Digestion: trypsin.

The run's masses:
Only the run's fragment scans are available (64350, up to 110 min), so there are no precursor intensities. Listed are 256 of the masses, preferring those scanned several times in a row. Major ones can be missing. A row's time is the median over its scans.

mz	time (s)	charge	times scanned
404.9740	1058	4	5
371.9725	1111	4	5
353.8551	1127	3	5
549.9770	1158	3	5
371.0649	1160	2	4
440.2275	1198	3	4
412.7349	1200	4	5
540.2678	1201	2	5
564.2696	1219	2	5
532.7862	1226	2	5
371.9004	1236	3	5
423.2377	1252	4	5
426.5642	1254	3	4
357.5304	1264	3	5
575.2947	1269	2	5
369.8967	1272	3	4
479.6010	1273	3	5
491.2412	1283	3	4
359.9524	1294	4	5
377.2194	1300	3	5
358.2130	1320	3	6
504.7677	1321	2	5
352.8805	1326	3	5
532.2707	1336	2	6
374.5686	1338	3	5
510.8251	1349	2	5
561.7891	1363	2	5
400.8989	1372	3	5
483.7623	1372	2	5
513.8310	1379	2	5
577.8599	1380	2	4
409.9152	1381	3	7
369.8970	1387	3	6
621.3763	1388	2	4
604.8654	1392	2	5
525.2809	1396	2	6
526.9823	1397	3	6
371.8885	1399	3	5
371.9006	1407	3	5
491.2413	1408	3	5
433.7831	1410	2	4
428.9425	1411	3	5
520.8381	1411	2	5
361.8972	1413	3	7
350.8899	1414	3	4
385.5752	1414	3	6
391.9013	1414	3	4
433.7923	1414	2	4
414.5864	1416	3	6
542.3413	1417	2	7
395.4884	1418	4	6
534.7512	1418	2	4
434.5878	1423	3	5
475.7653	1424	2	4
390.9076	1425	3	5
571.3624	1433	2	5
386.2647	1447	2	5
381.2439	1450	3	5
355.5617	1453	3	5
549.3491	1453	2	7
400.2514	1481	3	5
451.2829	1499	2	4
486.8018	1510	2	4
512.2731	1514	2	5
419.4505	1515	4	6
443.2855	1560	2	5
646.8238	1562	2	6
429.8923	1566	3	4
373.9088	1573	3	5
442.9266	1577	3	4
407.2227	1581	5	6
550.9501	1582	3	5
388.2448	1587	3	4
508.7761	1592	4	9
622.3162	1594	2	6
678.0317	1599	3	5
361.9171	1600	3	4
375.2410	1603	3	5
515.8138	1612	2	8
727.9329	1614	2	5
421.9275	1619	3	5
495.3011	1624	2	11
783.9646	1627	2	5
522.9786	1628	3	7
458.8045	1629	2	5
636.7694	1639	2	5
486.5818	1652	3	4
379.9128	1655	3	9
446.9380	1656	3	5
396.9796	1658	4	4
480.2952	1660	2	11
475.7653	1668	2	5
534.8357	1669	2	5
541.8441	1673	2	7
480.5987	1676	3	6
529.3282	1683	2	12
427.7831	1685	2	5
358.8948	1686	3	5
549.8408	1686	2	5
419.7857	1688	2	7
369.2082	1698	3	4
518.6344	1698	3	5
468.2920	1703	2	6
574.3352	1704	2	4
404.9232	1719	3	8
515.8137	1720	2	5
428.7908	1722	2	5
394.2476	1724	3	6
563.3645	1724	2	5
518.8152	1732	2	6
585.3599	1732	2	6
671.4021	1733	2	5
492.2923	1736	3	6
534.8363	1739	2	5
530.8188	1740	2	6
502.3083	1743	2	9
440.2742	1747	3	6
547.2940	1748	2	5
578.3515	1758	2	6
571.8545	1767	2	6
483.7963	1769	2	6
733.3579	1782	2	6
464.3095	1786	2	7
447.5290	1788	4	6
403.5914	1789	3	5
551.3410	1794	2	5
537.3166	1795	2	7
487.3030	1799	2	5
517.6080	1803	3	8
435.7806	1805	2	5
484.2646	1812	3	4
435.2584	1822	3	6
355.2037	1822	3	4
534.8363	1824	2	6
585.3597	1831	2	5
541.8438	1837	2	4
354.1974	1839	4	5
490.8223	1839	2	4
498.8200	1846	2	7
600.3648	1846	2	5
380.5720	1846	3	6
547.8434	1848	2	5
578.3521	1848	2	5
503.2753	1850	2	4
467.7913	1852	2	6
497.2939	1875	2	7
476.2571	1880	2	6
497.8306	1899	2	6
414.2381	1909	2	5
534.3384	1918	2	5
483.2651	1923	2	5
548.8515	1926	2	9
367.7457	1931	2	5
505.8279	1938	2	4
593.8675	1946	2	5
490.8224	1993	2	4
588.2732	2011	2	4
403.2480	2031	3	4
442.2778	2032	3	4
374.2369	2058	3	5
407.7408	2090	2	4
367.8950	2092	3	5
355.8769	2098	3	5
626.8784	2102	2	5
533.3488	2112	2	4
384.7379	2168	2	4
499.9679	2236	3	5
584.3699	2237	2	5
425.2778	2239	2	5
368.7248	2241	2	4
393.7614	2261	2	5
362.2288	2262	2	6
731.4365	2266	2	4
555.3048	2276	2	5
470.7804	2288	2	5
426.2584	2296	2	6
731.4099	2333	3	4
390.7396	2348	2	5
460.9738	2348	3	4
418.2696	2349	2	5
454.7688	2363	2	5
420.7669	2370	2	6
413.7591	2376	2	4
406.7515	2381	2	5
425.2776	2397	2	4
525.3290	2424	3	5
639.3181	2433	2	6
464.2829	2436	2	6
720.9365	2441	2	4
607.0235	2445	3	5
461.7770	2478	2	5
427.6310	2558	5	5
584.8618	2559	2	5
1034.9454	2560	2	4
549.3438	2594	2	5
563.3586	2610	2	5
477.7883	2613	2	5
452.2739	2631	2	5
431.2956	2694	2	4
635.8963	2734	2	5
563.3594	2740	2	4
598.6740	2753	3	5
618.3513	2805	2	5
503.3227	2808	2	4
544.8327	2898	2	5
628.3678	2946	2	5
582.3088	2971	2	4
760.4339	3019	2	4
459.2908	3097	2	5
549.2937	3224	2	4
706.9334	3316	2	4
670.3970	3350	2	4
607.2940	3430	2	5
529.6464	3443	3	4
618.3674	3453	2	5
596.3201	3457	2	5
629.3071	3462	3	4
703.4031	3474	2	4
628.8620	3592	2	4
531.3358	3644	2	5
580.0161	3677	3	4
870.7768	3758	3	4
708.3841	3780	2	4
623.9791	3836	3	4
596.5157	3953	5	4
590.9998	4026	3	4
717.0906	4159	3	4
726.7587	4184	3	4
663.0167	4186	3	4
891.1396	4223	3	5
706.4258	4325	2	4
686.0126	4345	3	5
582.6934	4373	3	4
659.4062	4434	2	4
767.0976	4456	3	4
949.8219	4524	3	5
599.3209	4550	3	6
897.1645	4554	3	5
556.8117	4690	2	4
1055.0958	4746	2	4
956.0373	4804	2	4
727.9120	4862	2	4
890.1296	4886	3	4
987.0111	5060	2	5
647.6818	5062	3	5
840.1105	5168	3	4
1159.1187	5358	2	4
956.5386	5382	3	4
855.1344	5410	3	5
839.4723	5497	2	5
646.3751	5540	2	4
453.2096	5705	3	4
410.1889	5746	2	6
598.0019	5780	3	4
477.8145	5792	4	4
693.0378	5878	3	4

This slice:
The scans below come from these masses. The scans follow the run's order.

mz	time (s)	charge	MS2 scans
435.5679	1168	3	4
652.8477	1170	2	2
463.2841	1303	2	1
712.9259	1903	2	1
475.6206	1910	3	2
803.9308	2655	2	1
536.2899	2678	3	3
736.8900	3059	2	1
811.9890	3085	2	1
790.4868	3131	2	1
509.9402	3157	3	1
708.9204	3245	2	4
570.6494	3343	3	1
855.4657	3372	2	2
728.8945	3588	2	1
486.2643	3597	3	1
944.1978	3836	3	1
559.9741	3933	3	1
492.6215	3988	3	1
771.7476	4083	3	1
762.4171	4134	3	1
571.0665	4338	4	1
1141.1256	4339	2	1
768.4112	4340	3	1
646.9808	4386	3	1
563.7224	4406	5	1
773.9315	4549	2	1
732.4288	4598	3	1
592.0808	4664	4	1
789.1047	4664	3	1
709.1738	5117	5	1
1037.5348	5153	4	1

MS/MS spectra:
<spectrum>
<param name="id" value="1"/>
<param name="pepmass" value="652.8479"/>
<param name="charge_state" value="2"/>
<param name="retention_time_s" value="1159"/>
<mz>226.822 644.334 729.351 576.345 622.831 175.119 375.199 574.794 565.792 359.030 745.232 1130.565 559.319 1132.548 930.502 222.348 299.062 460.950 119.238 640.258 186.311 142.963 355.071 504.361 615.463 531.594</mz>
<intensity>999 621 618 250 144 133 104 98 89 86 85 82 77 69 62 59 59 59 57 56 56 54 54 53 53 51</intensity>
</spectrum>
Interpretation: (tmtpro)-RDPQEAER
Probability correct: 0.80
Peak annotations:
175.119: y1
375.199: y3
559.319: b2-17
565.792: b7^2
576.345: b2
644.334: precursor-17^2
729.351: y6
930.502: b5
1130.565: b7

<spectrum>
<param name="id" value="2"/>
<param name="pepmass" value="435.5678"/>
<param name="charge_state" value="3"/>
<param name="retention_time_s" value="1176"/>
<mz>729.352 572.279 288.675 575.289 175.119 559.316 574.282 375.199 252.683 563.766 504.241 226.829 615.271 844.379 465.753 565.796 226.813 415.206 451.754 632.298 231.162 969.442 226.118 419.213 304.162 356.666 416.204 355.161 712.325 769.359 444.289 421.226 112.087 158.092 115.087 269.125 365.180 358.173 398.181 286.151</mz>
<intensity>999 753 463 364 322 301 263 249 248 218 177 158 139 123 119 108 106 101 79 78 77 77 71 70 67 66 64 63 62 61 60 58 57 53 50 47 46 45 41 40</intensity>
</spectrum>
Interpretation: (tmtpro)-RDPQEAER
Probability correct: 0.99
Peak annotations:
112.087: immonium R-17
158.092: y1-17
175.119: y1
226.118: internal PQ
231.162: b1^2
286.151: y2-18
288.675: b2^2
304.162: y2
355.161: internal PQE
356.666: y6-17^2
358.173: y3-17
365.180: y6^2
375.199: y3
465.753: b5^2
504.241: y4
559.316: b2-17
565.796: b7^2
615.271: y5-17
632.298: y5
712.325: y6-17
729.352: y6
844.379: y7

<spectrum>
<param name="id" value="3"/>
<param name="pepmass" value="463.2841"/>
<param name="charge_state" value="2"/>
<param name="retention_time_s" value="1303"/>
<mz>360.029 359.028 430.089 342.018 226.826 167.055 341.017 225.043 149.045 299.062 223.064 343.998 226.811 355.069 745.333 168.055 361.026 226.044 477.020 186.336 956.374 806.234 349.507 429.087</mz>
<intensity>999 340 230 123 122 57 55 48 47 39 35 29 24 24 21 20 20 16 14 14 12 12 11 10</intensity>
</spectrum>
Interpretation: unknown

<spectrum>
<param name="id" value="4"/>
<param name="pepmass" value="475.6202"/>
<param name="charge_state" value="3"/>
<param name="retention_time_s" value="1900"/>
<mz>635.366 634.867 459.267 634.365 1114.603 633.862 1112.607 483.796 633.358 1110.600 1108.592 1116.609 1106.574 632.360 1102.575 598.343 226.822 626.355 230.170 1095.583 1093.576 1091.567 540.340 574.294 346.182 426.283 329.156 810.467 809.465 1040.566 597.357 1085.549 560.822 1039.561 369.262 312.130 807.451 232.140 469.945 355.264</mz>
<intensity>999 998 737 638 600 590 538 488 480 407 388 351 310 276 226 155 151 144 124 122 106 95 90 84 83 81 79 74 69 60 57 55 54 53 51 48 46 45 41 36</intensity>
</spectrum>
Interpretation: (tmtpro)-K(tmtpro)NDINGR
Probability correct: 0.99
Peak annotations:
232.140: y2
329.156: y3-17
346.182: y3
369.262: b1^2
426.283: b2^2
459.267: y4
469.945: precursor-17^3
483.796: b3^2
540.340: b4^2
574.294: y5
597.357: b5^2

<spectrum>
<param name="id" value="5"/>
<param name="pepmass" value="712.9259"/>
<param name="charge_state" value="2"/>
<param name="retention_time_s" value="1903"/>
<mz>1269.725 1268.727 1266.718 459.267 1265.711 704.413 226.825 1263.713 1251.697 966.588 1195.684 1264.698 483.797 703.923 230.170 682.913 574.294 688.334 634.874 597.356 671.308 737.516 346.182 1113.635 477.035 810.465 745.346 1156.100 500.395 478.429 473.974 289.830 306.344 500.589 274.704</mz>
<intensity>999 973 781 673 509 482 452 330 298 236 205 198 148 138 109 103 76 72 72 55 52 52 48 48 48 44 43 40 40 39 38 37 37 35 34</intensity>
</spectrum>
The same neutral mass as scan 4, at another charge and at about the same time. Shared peaks include that scan's b5^2, y3, y4 and y5.
Interpretation: (tmtpro)-K(tmtpro)NDINGR
Probability correct: 0.99
Peak annotations:
346.182: y3
459.267: y4
574.294: y5
597.356: b5^2
671.308: y6-17
688.334: y6
703.923: precursor-18^2
704.413: precursor-17^2
737.516: b1
966.588: b3

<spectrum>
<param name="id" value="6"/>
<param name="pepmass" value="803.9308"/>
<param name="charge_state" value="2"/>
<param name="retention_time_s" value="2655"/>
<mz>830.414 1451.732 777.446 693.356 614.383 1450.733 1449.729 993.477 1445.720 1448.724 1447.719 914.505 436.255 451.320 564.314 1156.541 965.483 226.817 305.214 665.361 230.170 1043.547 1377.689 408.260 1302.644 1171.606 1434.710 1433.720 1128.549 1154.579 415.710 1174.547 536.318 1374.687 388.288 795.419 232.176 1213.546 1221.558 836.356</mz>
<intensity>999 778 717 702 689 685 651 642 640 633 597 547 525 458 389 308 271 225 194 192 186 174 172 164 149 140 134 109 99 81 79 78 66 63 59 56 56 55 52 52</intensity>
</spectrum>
Interpretation: (tmtpro)-MQEHYYK(tmtpro)
Probability correct: 0.99
Peak annotations:
305.214: intact tag
408.260: a1
415.710: b4^2
436.255: b1
451.320: y1
536.318: a2
564.314: b2
614.383: y2
665.361: a3
693.356: b3
777.446: y3
795.419: precursor-17^2
830.414: b4
914.505: y4
965.483: a5
993.477: b5
1043.547: y5
1128.549: a6
1154.579: y6-17
1156.541: b6
1171.606: y6

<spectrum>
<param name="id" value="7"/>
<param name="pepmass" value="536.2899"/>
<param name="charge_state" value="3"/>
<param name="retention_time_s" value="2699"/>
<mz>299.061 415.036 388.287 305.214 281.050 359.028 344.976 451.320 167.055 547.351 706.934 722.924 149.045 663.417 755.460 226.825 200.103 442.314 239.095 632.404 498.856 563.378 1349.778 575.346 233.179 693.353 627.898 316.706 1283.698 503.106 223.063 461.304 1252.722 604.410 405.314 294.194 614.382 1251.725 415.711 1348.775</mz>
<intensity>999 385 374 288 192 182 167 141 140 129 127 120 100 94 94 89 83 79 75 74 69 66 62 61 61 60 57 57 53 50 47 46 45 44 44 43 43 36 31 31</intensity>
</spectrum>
The same neutral mass as scan 6, at another charge. Shared peaks include that scan's b3, b4^2, y1 and y2.
Interpretation: (tmtpro)-MQEHYYK(tmtpro)
Probability correct: 0.90
Peak annotations:
305.214: intact tag
415.711: b4^2
451.320: y1
614.382: y2
693.353: b3

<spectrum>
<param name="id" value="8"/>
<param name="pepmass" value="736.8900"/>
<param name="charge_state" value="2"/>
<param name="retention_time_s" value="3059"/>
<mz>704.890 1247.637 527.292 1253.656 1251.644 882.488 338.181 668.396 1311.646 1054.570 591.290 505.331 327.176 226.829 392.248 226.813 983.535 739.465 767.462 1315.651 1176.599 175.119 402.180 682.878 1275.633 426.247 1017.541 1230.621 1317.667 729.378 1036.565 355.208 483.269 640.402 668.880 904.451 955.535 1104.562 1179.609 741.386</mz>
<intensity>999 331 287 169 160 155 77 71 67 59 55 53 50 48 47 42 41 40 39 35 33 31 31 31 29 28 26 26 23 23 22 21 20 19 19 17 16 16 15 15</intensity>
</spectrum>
Interpretation: (tmtpro)-SLYVDTAPM(ox)R
Probability correct: 0.99
Peak annotations:
175.119: y1
355.208: y3-64
392.248: b1
402.180: y3-17
426.247: y4-64
505.331: b2
527.292: y5-64
591.290: y5
640.402: a3
668.396: b3
704.890: precursor-64^2
739.465: a4
741.386: y7-64
767.462: b4
882.488: b5
904.451: y8-64
955.535: a6
983.535: b6
1017.541: y9-64
1036.565: b7-18
1054.570: b7

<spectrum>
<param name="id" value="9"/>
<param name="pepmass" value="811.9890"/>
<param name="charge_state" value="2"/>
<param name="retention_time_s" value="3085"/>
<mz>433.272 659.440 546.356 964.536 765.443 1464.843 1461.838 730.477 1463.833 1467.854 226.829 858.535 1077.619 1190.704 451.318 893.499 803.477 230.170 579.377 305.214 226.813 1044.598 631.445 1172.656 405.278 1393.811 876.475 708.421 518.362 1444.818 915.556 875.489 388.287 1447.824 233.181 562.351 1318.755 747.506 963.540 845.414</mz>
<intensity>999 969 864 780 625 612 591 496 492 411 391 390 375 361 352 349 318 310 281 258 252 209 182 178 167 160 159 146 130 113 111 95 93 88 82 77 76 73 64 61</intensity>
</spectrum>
Interpretation: (tmtpro)-QLIAQGEQK(tmtpro)
Probability correct: 0.99
Peak annotations:
305.214: intact tag
405.278: a1
433.272: b1
451.318: y1
518.362: a2
546.356: b2
562.351: y2-17
579.377: y2
631.445: a3
659.440: b3
708.421: y3
730.477: b4
765.443: y4
803.477: precursor-17^2
858.535: b5
875.489: y5-18
876.475: y5-17
893.499: y5
915.556: b6
964.536: y6
1044.598: b7
1077.619: y7
1172.656: b8
1190.704: y8

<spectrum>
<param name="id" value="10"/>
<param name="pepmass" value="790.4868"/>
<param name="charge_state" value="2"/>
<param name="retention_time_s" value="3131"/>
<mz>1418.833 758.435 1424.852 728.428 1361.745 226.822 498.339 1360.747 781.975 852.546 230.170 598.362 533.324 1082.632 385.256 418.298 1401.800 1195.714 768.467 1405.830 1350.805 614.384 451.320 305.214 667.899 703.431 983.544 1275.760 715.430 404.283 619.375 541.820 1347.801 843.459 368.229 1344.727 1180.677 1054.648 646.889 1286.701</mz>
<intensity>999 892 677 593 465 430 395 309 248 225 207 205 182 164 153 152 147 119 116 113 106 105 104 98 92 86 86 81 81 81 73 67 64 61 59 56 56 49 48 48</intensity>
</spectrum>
Interpretation: (tmtpro)-K(tmtpro)DTELPIR
Probability correct: 0.99
Peak annotations:
305.214: intact tag
368.229: y3-17
385.256: y3
498.339: y4
541.820: b4^2
598.362: b5^2
646.889: b6^2
703.431: b7^2
728.428: y6
781.975: precursor-17^2
843.459: y7
852.546: b2
1082.632: b4
1195.714: b5

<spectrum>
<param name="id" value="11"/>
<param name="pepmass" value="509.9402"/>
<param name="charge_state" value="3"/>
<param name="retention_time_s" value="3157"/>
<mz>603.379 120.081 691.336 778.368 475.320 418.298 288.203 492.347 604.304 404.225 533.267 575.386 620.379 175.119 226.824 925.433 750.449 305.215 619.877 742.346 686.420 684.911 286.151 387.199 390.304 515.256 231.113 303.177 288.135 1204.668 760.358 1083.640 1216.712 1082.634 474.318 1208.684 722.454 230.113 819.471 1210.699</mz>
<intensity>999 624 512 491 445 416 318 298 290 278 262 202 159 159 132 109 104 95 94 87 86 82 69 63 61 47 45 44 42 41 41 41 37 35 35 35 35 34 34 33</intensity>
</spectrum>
Interpretation: (tmtpro)-LGQFSSAETQR
Probability correct: 0.99
Peak annotations:
120.081: immonium F
175.119: y1
230.113: internal TQ
286.151: y2-17
303.177: y2
305.215: intact tag
387.199: y3-17
390.304: a1
404.225: y3
418.298: b1
475.320: b2
515.256: y4-18
533.267: y4
575.386: a3
603.379: b3
604.304: y5
691.336: y6
722.454: a4
750.449: b4
760.358: y7-18
778.368: y7
819.471: b5-18
925.433: y8

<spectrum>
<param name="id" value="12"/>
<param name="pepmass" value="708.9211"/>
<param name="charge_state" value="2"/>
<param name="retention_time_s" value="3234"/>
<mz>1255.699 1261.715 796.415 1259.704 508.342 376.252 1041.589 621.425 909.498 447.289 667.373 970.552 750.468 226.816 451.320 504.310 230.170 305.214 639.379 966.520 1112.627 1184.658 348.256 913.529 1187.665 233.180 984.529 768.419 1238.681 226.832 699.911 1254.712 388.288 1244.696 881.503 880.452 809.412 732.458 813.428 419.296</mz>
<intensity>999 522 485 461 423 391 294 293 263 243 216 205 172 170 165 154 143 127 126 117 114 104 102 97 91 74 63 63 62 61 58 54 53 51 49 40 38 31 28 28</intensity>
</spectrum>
Interpretation: (tmtpro)-AAGYELGK(tmtpro)
Probability correct: 0.99
Peak annotations:
305.214: intact tag
348.256: a1
376.252: b1
419.296: a2
447.289: b2
451.320: y1
504.310: b3
508.342: y2
621.425: y3
639.379: a4
667.373: b4
699.911: precursor-18^2
732.458: y4-18
750.468: y4
768.419: a5
796.415: b5
881.503: a6
909.498: b6
913.529: y5
966.520: b7
970.552: y6
1041.589: y7

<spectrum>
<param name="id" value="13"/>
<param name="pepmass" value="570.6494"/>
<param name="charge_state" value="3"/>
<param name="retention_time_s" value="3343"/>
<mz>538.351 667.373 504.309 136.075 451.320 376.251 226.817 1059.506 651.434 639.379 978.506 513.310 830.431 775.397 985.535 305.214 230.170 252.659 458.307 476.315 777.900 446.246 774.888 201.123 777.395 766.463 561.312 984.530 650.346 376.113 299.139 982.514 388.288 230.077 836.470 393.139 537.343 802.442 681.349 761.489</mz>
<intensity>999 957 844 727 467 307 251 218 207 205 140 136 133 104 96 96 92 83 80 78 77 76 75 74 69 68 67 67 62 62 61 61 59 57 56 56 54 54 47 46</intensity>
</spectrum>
Interpretation: (tmtpro)-AQYYNDLSK(tmtpro)
Probability correct: 0.99
Peak annotations:
136.075: immonium Y
201.123: internal LS
230.077: internal ND
305.214: intact tag
376.251: b1
393.139: internal YND
451.320: y1
476.315: a2
504.309: b2
538.351: y2
639.379: a3
650.346: b3-17
651.434: y3
667.373: b3
766.463: y4
802.442: a4
830.431: b4
1059.506: b6

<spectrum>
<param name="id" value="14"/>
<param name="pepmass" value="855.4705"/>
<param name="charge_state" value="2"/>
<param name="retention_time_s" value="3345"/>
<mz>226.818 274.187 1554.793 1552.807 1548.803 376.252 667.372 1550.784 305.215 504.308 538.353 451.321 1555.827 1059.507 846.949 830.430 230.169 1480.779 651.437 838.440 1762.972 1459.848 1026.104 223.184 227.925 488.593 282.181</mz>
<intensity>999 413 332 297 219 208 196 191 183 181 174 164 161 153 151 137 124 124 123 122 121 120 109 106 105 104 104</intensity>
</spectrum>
The same neutral mass as scan 13, in a different charge state and at about the same time. Recurring here: that scan's b1, b2, b3, b4, b6, y1, y2 and y3.
Interpretation: (tmtpro)-AQYYNDLSK(tmtpro)
Probability correct: 0.99
Peak annotations:
305.215: intact tag
376.252: b1
451.321: y1
504.308: b2
538.353: y2
651.437: y3
667.372: b3
830.430: b4
846.949: precursor-17^2
1059.507: b6

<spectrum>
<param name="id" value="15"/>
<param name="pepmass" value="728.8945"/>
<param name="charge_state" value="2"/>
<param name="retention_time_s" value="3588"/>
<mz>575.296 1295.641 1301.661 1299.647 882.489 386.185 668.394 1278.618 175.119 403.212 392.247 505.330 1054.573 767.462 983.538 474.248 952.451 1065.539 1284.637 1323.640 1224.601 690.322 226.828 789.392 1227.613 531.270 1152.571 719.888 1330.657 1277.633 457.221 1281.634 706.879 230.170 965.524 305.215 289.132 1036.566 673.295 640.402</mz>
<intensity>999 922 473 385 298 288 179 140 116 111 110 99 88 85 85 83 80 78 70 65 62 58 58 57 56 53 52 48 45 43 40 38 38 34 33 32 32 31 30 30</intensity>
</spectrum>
Compared with scan 8, this peptide measures about 15.99 Da lighter. Recurring here: scan 8's b1, b2, b3, b4, b5, b6, b7 and y1. Shifted by that mass: scan 8's y5 to 575.296.
Interpretation: (tmtpro)-SLYVDTAPMR
Probability correct: 0.99
Peak annotations:
175.119: y1
289.132: y2-17
305.215: intact tag
386.185: y3-17
392.247: b1
403.212: y3
457.221: y4-17
474.248: y4
505.330: b2
575.296: y5
640.402: a3
668.394: b3
673.295: y6-17
690.322: y6
719.888: precursor-18^2
767.462: b4
789.392: y7
882.489: b5
952.451: y8
965.524: b6-18
983.538: b6
1036.566: b7-18
1054.573: b7
1065.539: y9

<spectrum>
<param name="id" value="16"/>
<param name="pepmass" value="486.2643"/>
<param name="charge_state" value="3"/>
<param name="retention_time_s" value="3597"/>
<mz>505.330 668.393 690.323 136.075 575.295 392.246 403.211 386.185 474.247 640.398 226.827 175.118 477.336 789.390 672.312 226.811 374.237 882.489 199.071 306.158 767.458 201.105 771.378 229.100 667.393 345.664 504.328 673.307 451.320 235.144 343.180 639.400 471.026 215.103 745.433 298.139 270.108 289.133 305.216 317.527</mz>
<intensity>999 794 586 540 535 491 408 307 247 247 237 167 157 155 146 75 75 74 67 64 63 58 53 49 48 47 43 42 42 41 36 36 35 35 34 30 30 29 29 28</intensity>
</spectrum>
Same neutral mass as scan 15, in a different charge state and at about the same time. The peaks in common include that scan's b4, b5, y1, y3, y4, y5, y6 and y7.
Interpretation: (tmtpro)-SLYVDTAPMR
Probability correct: 0.99
Peak annotations:
136.075: immonium Y
175.118: y1
201.105: internal PM-28
215.103: internal VD
229.100: internal PM
289.133: y2-17
305.216: intact tag
306.158: y2
345.664: y6^2
386.185: y3-17
392.246: b1
403.211: y3
474.247: y4
477.336: a2
505.330: b2
575.295: y5
640.398: a3
668.393: b3
672.312: y6-18
690.323: y6
767.458: b4
771.378: y7-18
789.390: y7
882.489: b5

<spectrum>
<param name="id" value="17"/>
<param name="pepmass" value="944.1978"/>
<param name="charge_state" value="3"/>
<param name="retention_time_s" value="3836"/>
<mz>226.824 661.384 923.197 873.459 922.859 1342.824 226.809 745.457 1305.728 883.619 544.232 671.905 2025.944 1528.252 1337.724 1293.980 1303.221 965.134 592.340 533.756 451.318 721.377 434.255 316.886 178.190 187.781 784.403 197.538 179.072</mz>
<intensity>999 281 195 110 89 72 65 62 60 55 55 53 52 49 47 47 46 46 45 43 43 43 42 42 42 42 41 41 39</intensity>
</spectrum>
Interpretation: (tmtpro)-EVQPDQM(ox)INISGSLDK(tmtpro)K(tmtpro)
Probability correct: 0.90
Peak annotations:
434.255: b1
451.318: y1
661.384: b3
671.905: y7^2
873.459: b5
883.619: y2
922.859: precursor-64^3
923.197: precursor-64^3+i
1342.824: y7

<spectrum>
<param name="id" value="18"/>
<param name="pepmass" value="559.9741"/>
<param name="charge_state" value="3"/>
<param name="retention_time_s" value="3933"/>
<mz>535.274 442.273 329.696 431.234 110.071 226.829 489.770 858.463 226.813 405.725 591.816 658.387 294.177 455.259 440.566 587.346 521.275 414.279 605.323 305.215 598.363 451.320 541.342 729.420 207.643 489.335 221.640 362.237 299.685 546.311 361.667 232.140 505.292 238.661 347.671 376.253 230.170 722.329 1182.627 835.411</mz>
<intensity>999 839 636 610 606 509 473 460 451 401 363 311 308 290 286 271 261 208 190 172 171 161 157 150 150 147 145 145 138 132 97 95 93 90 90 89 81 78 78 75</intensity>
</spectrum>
Interpretation: (tmtpro)-HVGPDVC(cam)LHLVGA
Probability correct: 0.99
Peak annotations:
110.071: immonium H
221.640: b1^2
299.685: b3^2
305.215: intact tag
405.725: b5^2
414.279: a1
442.273: b1
455.259: b6^2
535.274: b7^2
541.342: b2
591.816: b8^2
598.363: b3
722.329: internal PDVC(cam)LH
1182.627: b8

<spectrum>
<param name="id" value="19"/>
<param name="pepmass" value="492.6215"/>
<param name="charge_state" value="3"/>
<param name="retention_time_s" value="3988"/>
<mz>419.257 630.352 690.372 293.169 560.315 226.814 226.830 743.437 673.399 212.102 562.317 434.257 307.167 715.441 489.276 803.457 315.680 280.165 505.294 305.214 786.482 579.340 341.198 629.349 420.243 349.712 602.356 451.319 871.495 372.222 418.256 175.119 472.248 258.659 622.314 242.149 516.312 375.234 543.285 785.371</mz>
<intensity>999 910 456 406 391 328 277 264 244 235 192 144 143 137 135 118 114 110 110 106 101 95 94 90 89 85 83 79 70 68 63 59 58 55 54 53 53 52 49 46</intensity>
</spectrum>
Interpretation: (tmtpro)-EAGQLLANSLR
Probability correct: 0.99
Peak annotations:
175.119: y1
305.214: intact tag
375.234: y3
434.257: b1
472.248: y4-17
489.276: y4
505.294: b2
543.285: y5-17
560.315: y5
562.317: b3
673.399: y6
690.372: b4
786.482: y7
803.457: b5

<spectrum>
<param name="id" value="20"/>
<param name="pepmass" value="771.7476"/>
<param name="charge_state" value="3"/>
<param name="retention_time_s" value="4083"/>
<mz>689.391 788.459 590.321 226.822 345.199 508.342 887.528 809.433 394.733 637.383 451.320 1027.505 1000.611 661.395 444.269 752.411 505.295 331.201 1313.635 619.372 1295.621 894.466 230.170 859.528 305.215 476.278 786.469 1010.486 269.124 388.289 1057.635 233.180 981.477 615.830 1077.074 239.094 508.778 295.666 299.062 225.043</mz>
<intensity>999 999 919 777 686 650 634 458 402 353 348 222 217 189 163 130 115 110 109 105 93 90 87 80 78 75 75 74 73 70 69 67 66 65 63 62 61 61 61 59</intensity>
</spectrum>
Interpretation: (tmtpro)-GNNVVVLGTQW(diox)GDEGK(tmtpro)
Probability correct: 0.90
Peak annotations:
305.215: intact tag
451.320: y1
476.278: b2
508.342: y2
590.321: b3
619.372: y3-18
637.383: y3
661.395: a4
689.391: b4
752.411: y4
788.459: b5
809.433: y5
859.528: a6
887.528: b6
1000.611: b7
1027.505: y6
1057.635: b8
1295.621: y9-18
1313.635: y9

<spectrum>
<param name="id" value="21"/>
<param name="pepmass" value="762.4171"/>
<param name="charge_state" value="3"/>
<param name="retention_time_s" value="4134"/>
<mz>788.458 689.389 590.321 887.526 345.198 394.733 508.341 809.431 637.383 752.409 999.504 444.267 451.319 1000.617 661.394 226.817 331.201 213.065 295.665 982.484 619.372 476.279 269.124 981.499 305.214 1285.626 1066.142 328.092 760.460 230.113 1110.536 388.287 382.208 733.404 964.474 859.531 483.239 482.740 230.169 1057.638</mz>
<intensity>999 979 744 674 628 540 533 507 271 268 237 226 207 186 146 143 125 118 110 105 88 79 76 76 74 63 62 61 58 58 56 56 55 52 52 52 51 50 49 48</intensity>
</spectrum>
Against scan 20, this peptide measures about 27.99 Da lighter. Recurring here: that scan's b6, b7, b8, y1, y2, y3, y4 and y5. Shifted by that mass: that scan's y6 to 999.504, y9 to 1285.626.
Interpretation: (tmtpro)-GNNVVVLGTQW(kyn)GDEGK(tmtpro)
Probability correct: 0.90
Peak annotations:
230.113: internal TQ
305.214: intact tag
451.319: y1
476.279: b2
508.341: y2
590.321: b3
619.372: y3-18
637.383: y3
661.394: a4
689.389: b4
752.409: y4
760.460: a5
788.458: b5
809.431: y5
859.531: a6
887.526: b6
981.499: y6-18
982.484: y6-17
999.504: y6
1000.617: b7
1057.638: b8
1110.536: y7-17
1285.626: y9

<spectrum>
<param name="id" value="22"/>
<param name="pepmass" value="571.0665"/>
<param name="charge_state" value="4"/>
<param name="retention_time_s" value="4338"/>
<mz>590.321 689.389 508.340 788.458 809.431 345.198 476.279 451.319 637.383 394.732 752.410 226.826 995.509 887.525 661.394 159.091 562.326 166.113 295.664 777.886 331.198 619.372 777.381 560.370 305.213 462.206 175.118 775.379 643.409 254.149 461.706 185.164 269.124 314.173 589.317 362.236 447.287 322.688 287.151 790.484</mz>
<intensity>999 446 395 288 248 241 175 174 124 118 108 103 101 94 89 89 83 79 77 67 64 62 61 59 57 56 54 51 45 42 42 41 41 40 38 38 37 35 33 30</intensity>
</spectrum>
Against scan 21, this peptide measures about 3.99 Da lighter. The peaks in common include scan 21's b4, b5, b6, y1, y2, y3, y4 and y5. Shifted by that mass: scan 21's y6 to 995.509.
Interpretation: (tmtpro)-GNNVVVLGTQWGDEGK(tmtpro)
Probability correct: 0.99
Peak annotations:
159.091: immonium W
305.213: intact tag
362.236: b1
451.319: y1
476.279: b2
508.340: y2
562.326: a3
590.321: b3
619.372: y3-18
637.383: y3
661.394: a4
689.389: b4
752.410: y4
788.458: b5
809.431: y5
887.525: b6
995.509: y6

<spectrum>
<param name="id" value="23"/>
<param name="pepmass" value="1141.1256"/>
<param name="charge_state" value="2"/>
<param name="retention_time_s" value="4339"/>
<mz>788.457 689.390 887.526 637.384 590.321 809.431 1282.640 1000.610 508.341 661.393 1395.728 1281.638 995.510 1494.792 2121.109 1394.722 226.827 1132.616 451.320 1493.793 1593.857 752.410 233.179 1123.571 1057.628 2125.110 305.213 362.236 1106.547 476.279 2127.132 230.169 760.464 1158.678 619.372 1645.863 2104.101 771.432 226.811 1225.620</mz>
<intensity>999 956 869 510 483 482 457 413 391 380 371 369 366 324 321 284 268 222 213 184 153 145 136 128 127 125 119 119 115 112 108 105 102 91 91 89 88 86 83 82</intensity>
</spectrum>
Same neutral mass as scan 22, in a different charge state and at about the same time. Recurring here: that scan's b5, b6, y1, y2, y3, y4, y5 and y6.
Interpretation: (tmtpro)-GNNVVVLGTQWGDEGK(tmtpro)
Probability correct: 0.99
Peak annotations:
305.213: intact tag
362.236: b1
451.320: y1
476.279: b2
508.341: y2
590.321: b3
619.372: y3-18
637.384: y3
661.393: a4
689.390: b4
752.410: y4
760.464: a5
771.432: b5-17
788.457: b5
809.431: y5
887.526: b6
995.510: y6
1000.610: b7
1057.628: b8
1106.547: y7-17
1123.571: y7
1132.616: precursor-17^2
1158.678: b9
1281.638: y9
1282.640: y9+i
1394.722: y10
1395.728: y10+i
1493.793: y11
1494.792: y11+i

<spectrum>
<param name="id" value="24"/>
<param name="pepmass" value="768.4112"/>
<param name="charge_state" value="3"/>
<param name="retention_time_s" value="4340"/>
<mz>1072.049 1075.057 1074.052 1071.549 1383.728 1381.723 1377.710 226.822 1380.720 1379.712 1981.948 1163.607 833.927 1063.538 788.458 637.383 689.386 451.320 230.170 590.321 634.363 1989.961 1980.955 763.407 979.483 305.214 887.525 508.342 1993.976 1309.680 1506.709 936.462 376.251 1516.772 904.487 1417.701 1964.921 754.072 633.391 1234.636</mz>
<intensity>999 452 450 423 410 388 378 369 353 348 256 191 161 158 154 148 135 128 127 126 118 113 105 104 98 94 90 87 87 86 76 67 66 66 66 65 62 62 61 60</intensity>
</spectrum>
Interpretation: (tmtpro)-GNNVVVLGTQWGDEGK(tmtpro) and a sodium ion in place of a proton (+21.982 Da), position not fixed by the fragments
Probability correct: 0.40
Peak annotations:
305.214: intact tag
451.320: y1
508.342: y2
590.321: b3
637.383: y3
689.386: b4
788.458: b5
887.525: b6

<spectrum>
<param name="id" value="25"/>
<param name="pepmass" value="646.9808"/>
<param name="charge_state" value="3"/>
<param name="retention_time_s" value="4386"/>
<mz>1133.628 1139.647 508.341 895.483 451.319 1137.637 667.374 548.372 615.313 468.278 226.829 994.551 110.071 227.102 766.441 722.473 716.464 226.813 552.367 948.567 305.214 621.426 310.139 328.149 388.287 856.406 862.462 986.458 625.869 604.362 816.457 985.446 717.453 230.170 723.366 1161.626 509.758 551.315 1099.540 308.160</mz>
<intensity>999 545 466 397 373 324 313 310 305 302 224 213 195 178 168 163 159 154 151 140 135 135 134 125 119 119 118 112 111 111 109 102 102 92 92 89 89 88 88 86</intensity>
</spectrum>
Interpretation: (tmtpro)-YM(ox)PELEAYFHYR
Probability correct: 0.90
Peak annotations:
110.071: immonium H
305.214: intact tag
468.278: b1
551.315: b2-64
615.313: b2
856.406: y6
985.446: y7

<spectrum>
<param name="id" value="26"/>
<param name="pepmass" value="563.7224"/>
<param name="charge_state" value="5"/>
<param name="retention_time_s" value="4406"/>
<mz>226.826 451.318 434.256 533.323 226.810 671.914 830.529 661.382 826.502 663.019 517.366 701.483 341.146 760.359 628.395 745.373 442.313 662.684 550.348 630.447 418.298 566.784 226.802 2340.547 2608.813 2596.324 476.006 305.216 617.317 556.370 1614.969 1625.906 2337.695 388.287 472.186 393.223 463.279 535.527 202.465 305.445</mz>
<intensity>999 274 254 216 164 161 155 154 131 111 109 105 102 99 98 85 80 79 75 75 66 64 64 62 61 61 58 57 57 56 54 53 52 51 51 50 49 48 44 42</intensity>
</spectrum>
Compared with scan 17, the neutral mass is about 16.00 Da lighter. The peaks in common include that scan's b1, b3, y1 and y7^2.
Interpretation: (tmtpro)-EVQPDQMINISGSLDK(tmtpro)K(tmtpro)
Probability correct: 0.99
Peak annotations:
305.216: intact tag
341.146: internal QPD
434.256: b1
442.313: y2^2
451.318: y1
472.186: internal PDQM
533.323: b2
556.370: y4^2
628.395: y6^2
661.382: b3
671.914: y7^2

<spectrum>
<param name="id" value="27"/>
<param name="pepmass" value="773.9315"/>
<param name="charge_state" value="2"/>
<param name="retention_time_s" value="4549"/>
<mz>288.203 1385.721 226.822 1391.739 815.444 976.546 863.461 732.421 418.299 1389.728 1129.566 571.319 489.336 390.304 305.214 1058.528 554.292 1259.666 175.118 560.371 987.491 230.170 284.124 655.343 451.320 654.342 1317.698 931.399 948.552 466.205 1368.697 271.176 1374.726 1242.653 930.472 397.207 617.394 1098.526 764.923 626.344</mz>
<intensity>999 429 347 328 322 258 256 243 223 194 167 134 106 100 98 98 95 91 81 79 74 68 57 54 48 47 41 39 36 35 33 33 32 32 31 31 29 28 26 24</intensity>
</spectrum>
Interpretation: (tmtpro)-LAAGDMIPADLR
Probability correct: 0.99
Peak annotations:
175.118: y1
271.176: y2-17
284.124: internal PAD
288.203: y2
305.214: intact tag
390.304: a1
397.207: internal IPAD
418.299: b1
489.336: b2
554.292: y5-17
560.371: b3
571.319: y5
617.394: b4
732.421: b5
764.923: precursor-18^2
815.444: y7
863.461: b6
930.472: y8
948.552: a7
976.546: b7
987.491: y9
1058.528: y10
1129.566: y11
1259.666: b10

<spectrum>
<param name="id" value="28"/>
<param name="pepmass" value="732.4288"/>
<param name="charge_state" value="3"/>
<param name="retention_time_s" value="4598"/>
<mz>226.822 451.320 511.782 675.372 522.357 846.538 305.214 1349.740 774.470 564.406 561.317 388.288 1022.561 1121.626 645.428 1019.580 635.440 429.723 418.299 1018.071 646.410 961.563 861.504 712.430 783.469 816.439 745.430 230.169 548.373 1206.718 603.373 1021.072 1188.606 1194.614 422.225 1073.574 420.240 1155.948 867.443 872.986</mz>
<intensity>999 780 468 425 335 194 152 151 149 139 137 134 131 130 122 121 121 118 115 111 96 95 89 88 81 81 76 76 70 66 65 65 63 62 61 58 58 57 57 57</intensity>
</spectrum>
Interpretation: (tmtpro)-DRLAFDVIN(deam)GGPALK(tmtpro)
Probability correct: 0.99
Peak annotations:
305.214: intact tag
420.240: b1
451.320: y1
511.782: b6^2
561.317: b7^2
564.406: y2
635.440: y3
675.372: b9^2
816.439: b13^2
846.538: y6
872.986: b14^2
961.563: y7
1022.561: b6
1121.626: b7
1349.740: b9

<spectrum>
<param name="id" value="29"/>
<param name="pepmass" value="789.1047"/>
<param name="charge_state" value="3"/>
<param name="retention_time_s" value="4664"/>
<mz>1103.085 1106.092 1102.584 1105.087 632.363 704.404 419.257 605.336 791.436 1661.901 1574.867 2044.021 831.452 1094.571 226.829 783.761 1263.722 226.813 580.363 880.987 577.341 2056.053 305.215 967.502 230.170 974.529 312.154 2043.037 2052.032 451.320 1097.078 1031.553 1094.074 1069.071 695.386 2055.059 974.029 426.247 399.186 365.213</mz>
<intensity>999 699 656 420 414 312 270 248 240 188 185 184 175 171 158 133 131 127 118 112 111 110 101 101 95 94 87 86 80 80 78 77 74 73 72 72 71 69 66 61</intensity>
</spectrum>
Interpretation: (tmtpro)-NWVSPVDAIVERDEK(tmtpro)
Probability correct: 0.99
Peak annotations:
305.215: intact tag
312.154: internal PVD
399.186: internal SPVD
419.257: b1
426.247: y4^2
451.320: y1
577.341: a2
580.363: y2
605.336: b2
632.363: y8^2
695.386: y3
704.404: b3
791.436: b4
831.452: y12^2
880.987: y13^2
974.029: y14^2
974.529: y14^2+i
1102.584: b7
1263.722: y8
1574.867: y11
1661.901: y12

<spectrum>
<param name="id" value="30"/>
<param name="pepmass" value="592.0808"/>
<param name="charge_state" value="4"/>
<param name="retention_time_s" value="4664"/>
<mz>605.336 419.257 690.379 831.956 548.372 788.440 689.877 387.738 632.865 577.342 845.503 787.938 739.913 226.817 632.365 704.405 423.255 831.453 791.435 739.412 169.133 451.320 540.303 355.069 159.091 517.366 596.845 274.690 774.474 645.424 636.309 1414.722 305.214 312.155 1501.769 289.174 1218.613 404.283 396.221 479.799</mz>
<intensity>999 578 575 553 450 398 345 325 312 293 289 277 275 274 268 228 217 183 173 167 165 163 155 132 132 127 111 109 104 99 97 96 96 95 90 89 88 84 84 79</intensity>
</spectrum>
The same neutral mass as scan 29, at another charge and at about the same time. Recurring here: that scan's b1, b2, b3, b4, y1, y8^2 and y12^2.
Interpretation: (tmtpro)-NWVSPVDAIVERDEK(tmtpro)
Probability correct: 0.99
Peak annotations:
159.091: immonium W
305.214: intact tag
312.155: internal PVD
419.257: b1
451.320: y1
540.303: y6^2
577.342: a2
596.845: y7^2
605.336: b2
632.365: y8^2
632.865: y8^2+i
689.877: y9^2
690.379: y9^2+i
704.405: b3
739.412: y10^2
739.913: y10^2+i
787.938: y11^2
788.440: y11^2+i
791.435: b4
831.453: y12^2

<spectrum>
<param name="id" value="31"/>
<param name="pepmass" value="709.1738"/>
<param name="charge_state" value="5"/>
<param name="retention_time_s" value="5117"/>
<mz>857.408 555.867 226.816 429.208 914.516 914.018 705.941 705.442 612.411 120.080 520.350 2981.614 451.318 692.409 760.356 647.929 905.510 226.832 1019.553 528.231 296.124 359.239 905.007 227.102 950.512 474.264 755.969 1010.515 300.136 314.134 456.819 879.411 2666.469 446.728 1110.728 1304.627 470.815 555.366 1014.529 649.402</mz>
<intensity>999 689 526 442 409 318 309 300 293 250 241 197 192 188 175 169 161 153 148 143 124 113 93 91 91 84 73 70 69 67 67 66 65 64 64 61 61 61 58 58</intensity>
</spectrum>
Interpretation: (tmtpro)-RLGIPVVAIADTNSDPESVDFAIPGNDDAIR
Probability correct: 0.90
Peak annotations:
120.080: immonium F
227.102: internal PE
296.124: internal PES-18
314.134: internal PES
359.239: y3
429.208: y8^2
470.815: b6^2
474.264: y4
520.350: b7^2
528.231: internal PESVD
555.867: b8^2
612.411: b9^2
647.929: b10^2
705.442: b11^2
705.941: b11^2+i
755.969: b12^2
760.356: y7
857.408: y8
905.007: b15-18^2
905.510: b15-17^2
914.018: b15^2
914.516: b15^2+i
1110.728: b8

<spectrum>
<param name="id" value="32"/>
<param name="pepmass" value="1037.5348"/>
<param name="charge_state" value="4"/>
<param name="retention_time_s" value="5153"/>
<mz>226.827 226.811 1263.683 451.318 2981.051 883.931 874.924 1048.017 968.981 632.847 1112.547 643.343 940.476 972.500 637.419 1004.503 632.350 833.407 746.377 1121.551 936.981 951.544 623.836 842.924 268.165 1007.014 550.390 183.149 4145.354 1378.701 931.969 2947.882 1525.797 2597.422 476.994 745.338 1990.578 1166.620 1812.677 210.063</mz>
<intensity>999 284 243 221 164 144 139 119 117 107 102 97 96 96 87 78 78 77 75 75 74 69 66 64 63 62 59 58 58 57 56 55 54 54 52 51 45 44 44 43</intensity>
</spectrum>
Interpretation: (tmtpro)-EM(ox)RPQSVEVDSSTIGASFPIGLFDPNTGEQSVK(tmtpro)
Probability correct: 0.99
Peak annotations:
268.165: internal PIG
451.318: y1
550.390: y2
623.836: y9-17^2
632.350: y9^2
632.847: y9^2+i
637.419: y3
643.343: internal PIGLFD
746.377: b10^2
833.407: b12^2
874.924: b13-18^2
883.931: b13^2
931.969: b14-17^2
940.476: b14^2
951.544: y6
968.981: b15^2
1004.503: b16^2
1048.017: b17^2
1112.547: b18-18^2
1121.551: b18^2
1166.620: y8
1263.683: y9
1378.701: y10
1525.797: y11

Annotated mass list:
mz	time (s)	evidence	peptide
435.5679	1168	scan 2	(tmtpro)-RDPQEAER
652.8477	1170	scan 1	(tmtpro)-RDPQEAER (uncertain)
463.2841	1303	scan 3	unknown
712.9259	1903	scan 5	(tmtpro)-K(tmtpro)NDINGR
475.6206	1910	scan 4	(tmtpro)-K(tmtpro)NDINGR
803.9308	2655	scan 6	(tmtpro)-MQEHYYK(tmtpro)
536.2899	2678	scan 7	(tmtpro)-MQEHYYK(tmtpro)
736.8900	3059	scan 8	(tmtpro)-SLYVDTAPM(ox)R
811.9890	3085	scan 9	(tmtpro)-QLIAQGEQK(tmtpro)
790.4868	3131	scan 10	(tmtpro)-K(tmtpro)DTELPIR
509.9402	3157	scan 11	(tmtpro)-LGQFSSAETQR
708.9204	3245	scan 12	(tmtpro)-AAGYELGK(tmtpro)
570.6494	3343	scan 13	(tmtpro)-AQYYNDLSK(tmtpro)
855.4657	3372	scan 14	(tmtpro)-AQYYNDLSK(tmtpro)
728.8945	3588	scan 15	(tmtpro)-SLYVDTAPMR
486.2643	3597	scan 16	(tmtpro)-SLYVDTAPMR
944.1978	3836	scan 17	(tmtpro)-EVQPDQM(ox)INISGSLDK(tmtpro)K(tmtpro)
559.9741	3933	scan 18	(tmtpro)-HVGPDVC(cam)LHLVGA
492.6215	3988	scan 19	(tmtpro)-EAGQLLANSLR
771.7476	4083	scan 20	(tmtpro)-GNNVVVLGTQW(diox)GDEGK(tmtpro)
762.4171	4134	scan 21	(tmtpro)-GNNVVVLGTQW(kyn)GDEGK(tmtpro)
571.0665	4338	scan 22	(tmtpro)-GNNVVVLGTQWGDEGK(tmtpro)
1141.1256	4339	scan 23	(tmtpro)-GNNVVVLGTQWGDEGK(tmtpro)
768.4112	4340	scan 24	(tmtpro)-GNNVVVLGTQWGDEGK(tmtpro) and a sodium ion in place of a proton (+21.982 Da), position not fixed by the fragments (only a guess)
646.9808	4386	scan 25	(tmtpro)-YM(ox)PELEAYFHYR
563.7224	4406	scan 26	(tmtpro)-EVQPDQMINISGSLDK(tmtpro)K(tmtpro)
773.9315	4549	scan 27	(tmtpro)-LAAGDMIPADLR
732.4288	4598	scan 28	(tmtpro)-DRLAFDVIN(deam)GGPALK(tmtpro)
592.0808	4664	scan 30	(tmtpro)-NWVSPVDAIVERDEK(tmtpro)
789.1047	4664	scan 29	(tmtpro)-NWVSPVDAIVERDEK(tmtpro)
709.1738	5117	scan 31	(tmtpro)-RLGIPVVAIADTNSDPESVDFAIPGNDDAIR
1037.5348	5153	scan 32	(tmtpro)-EM(ox)RPQSVEVDSSTIGASFPIGLFDPNTGEQSVK(tmtpro)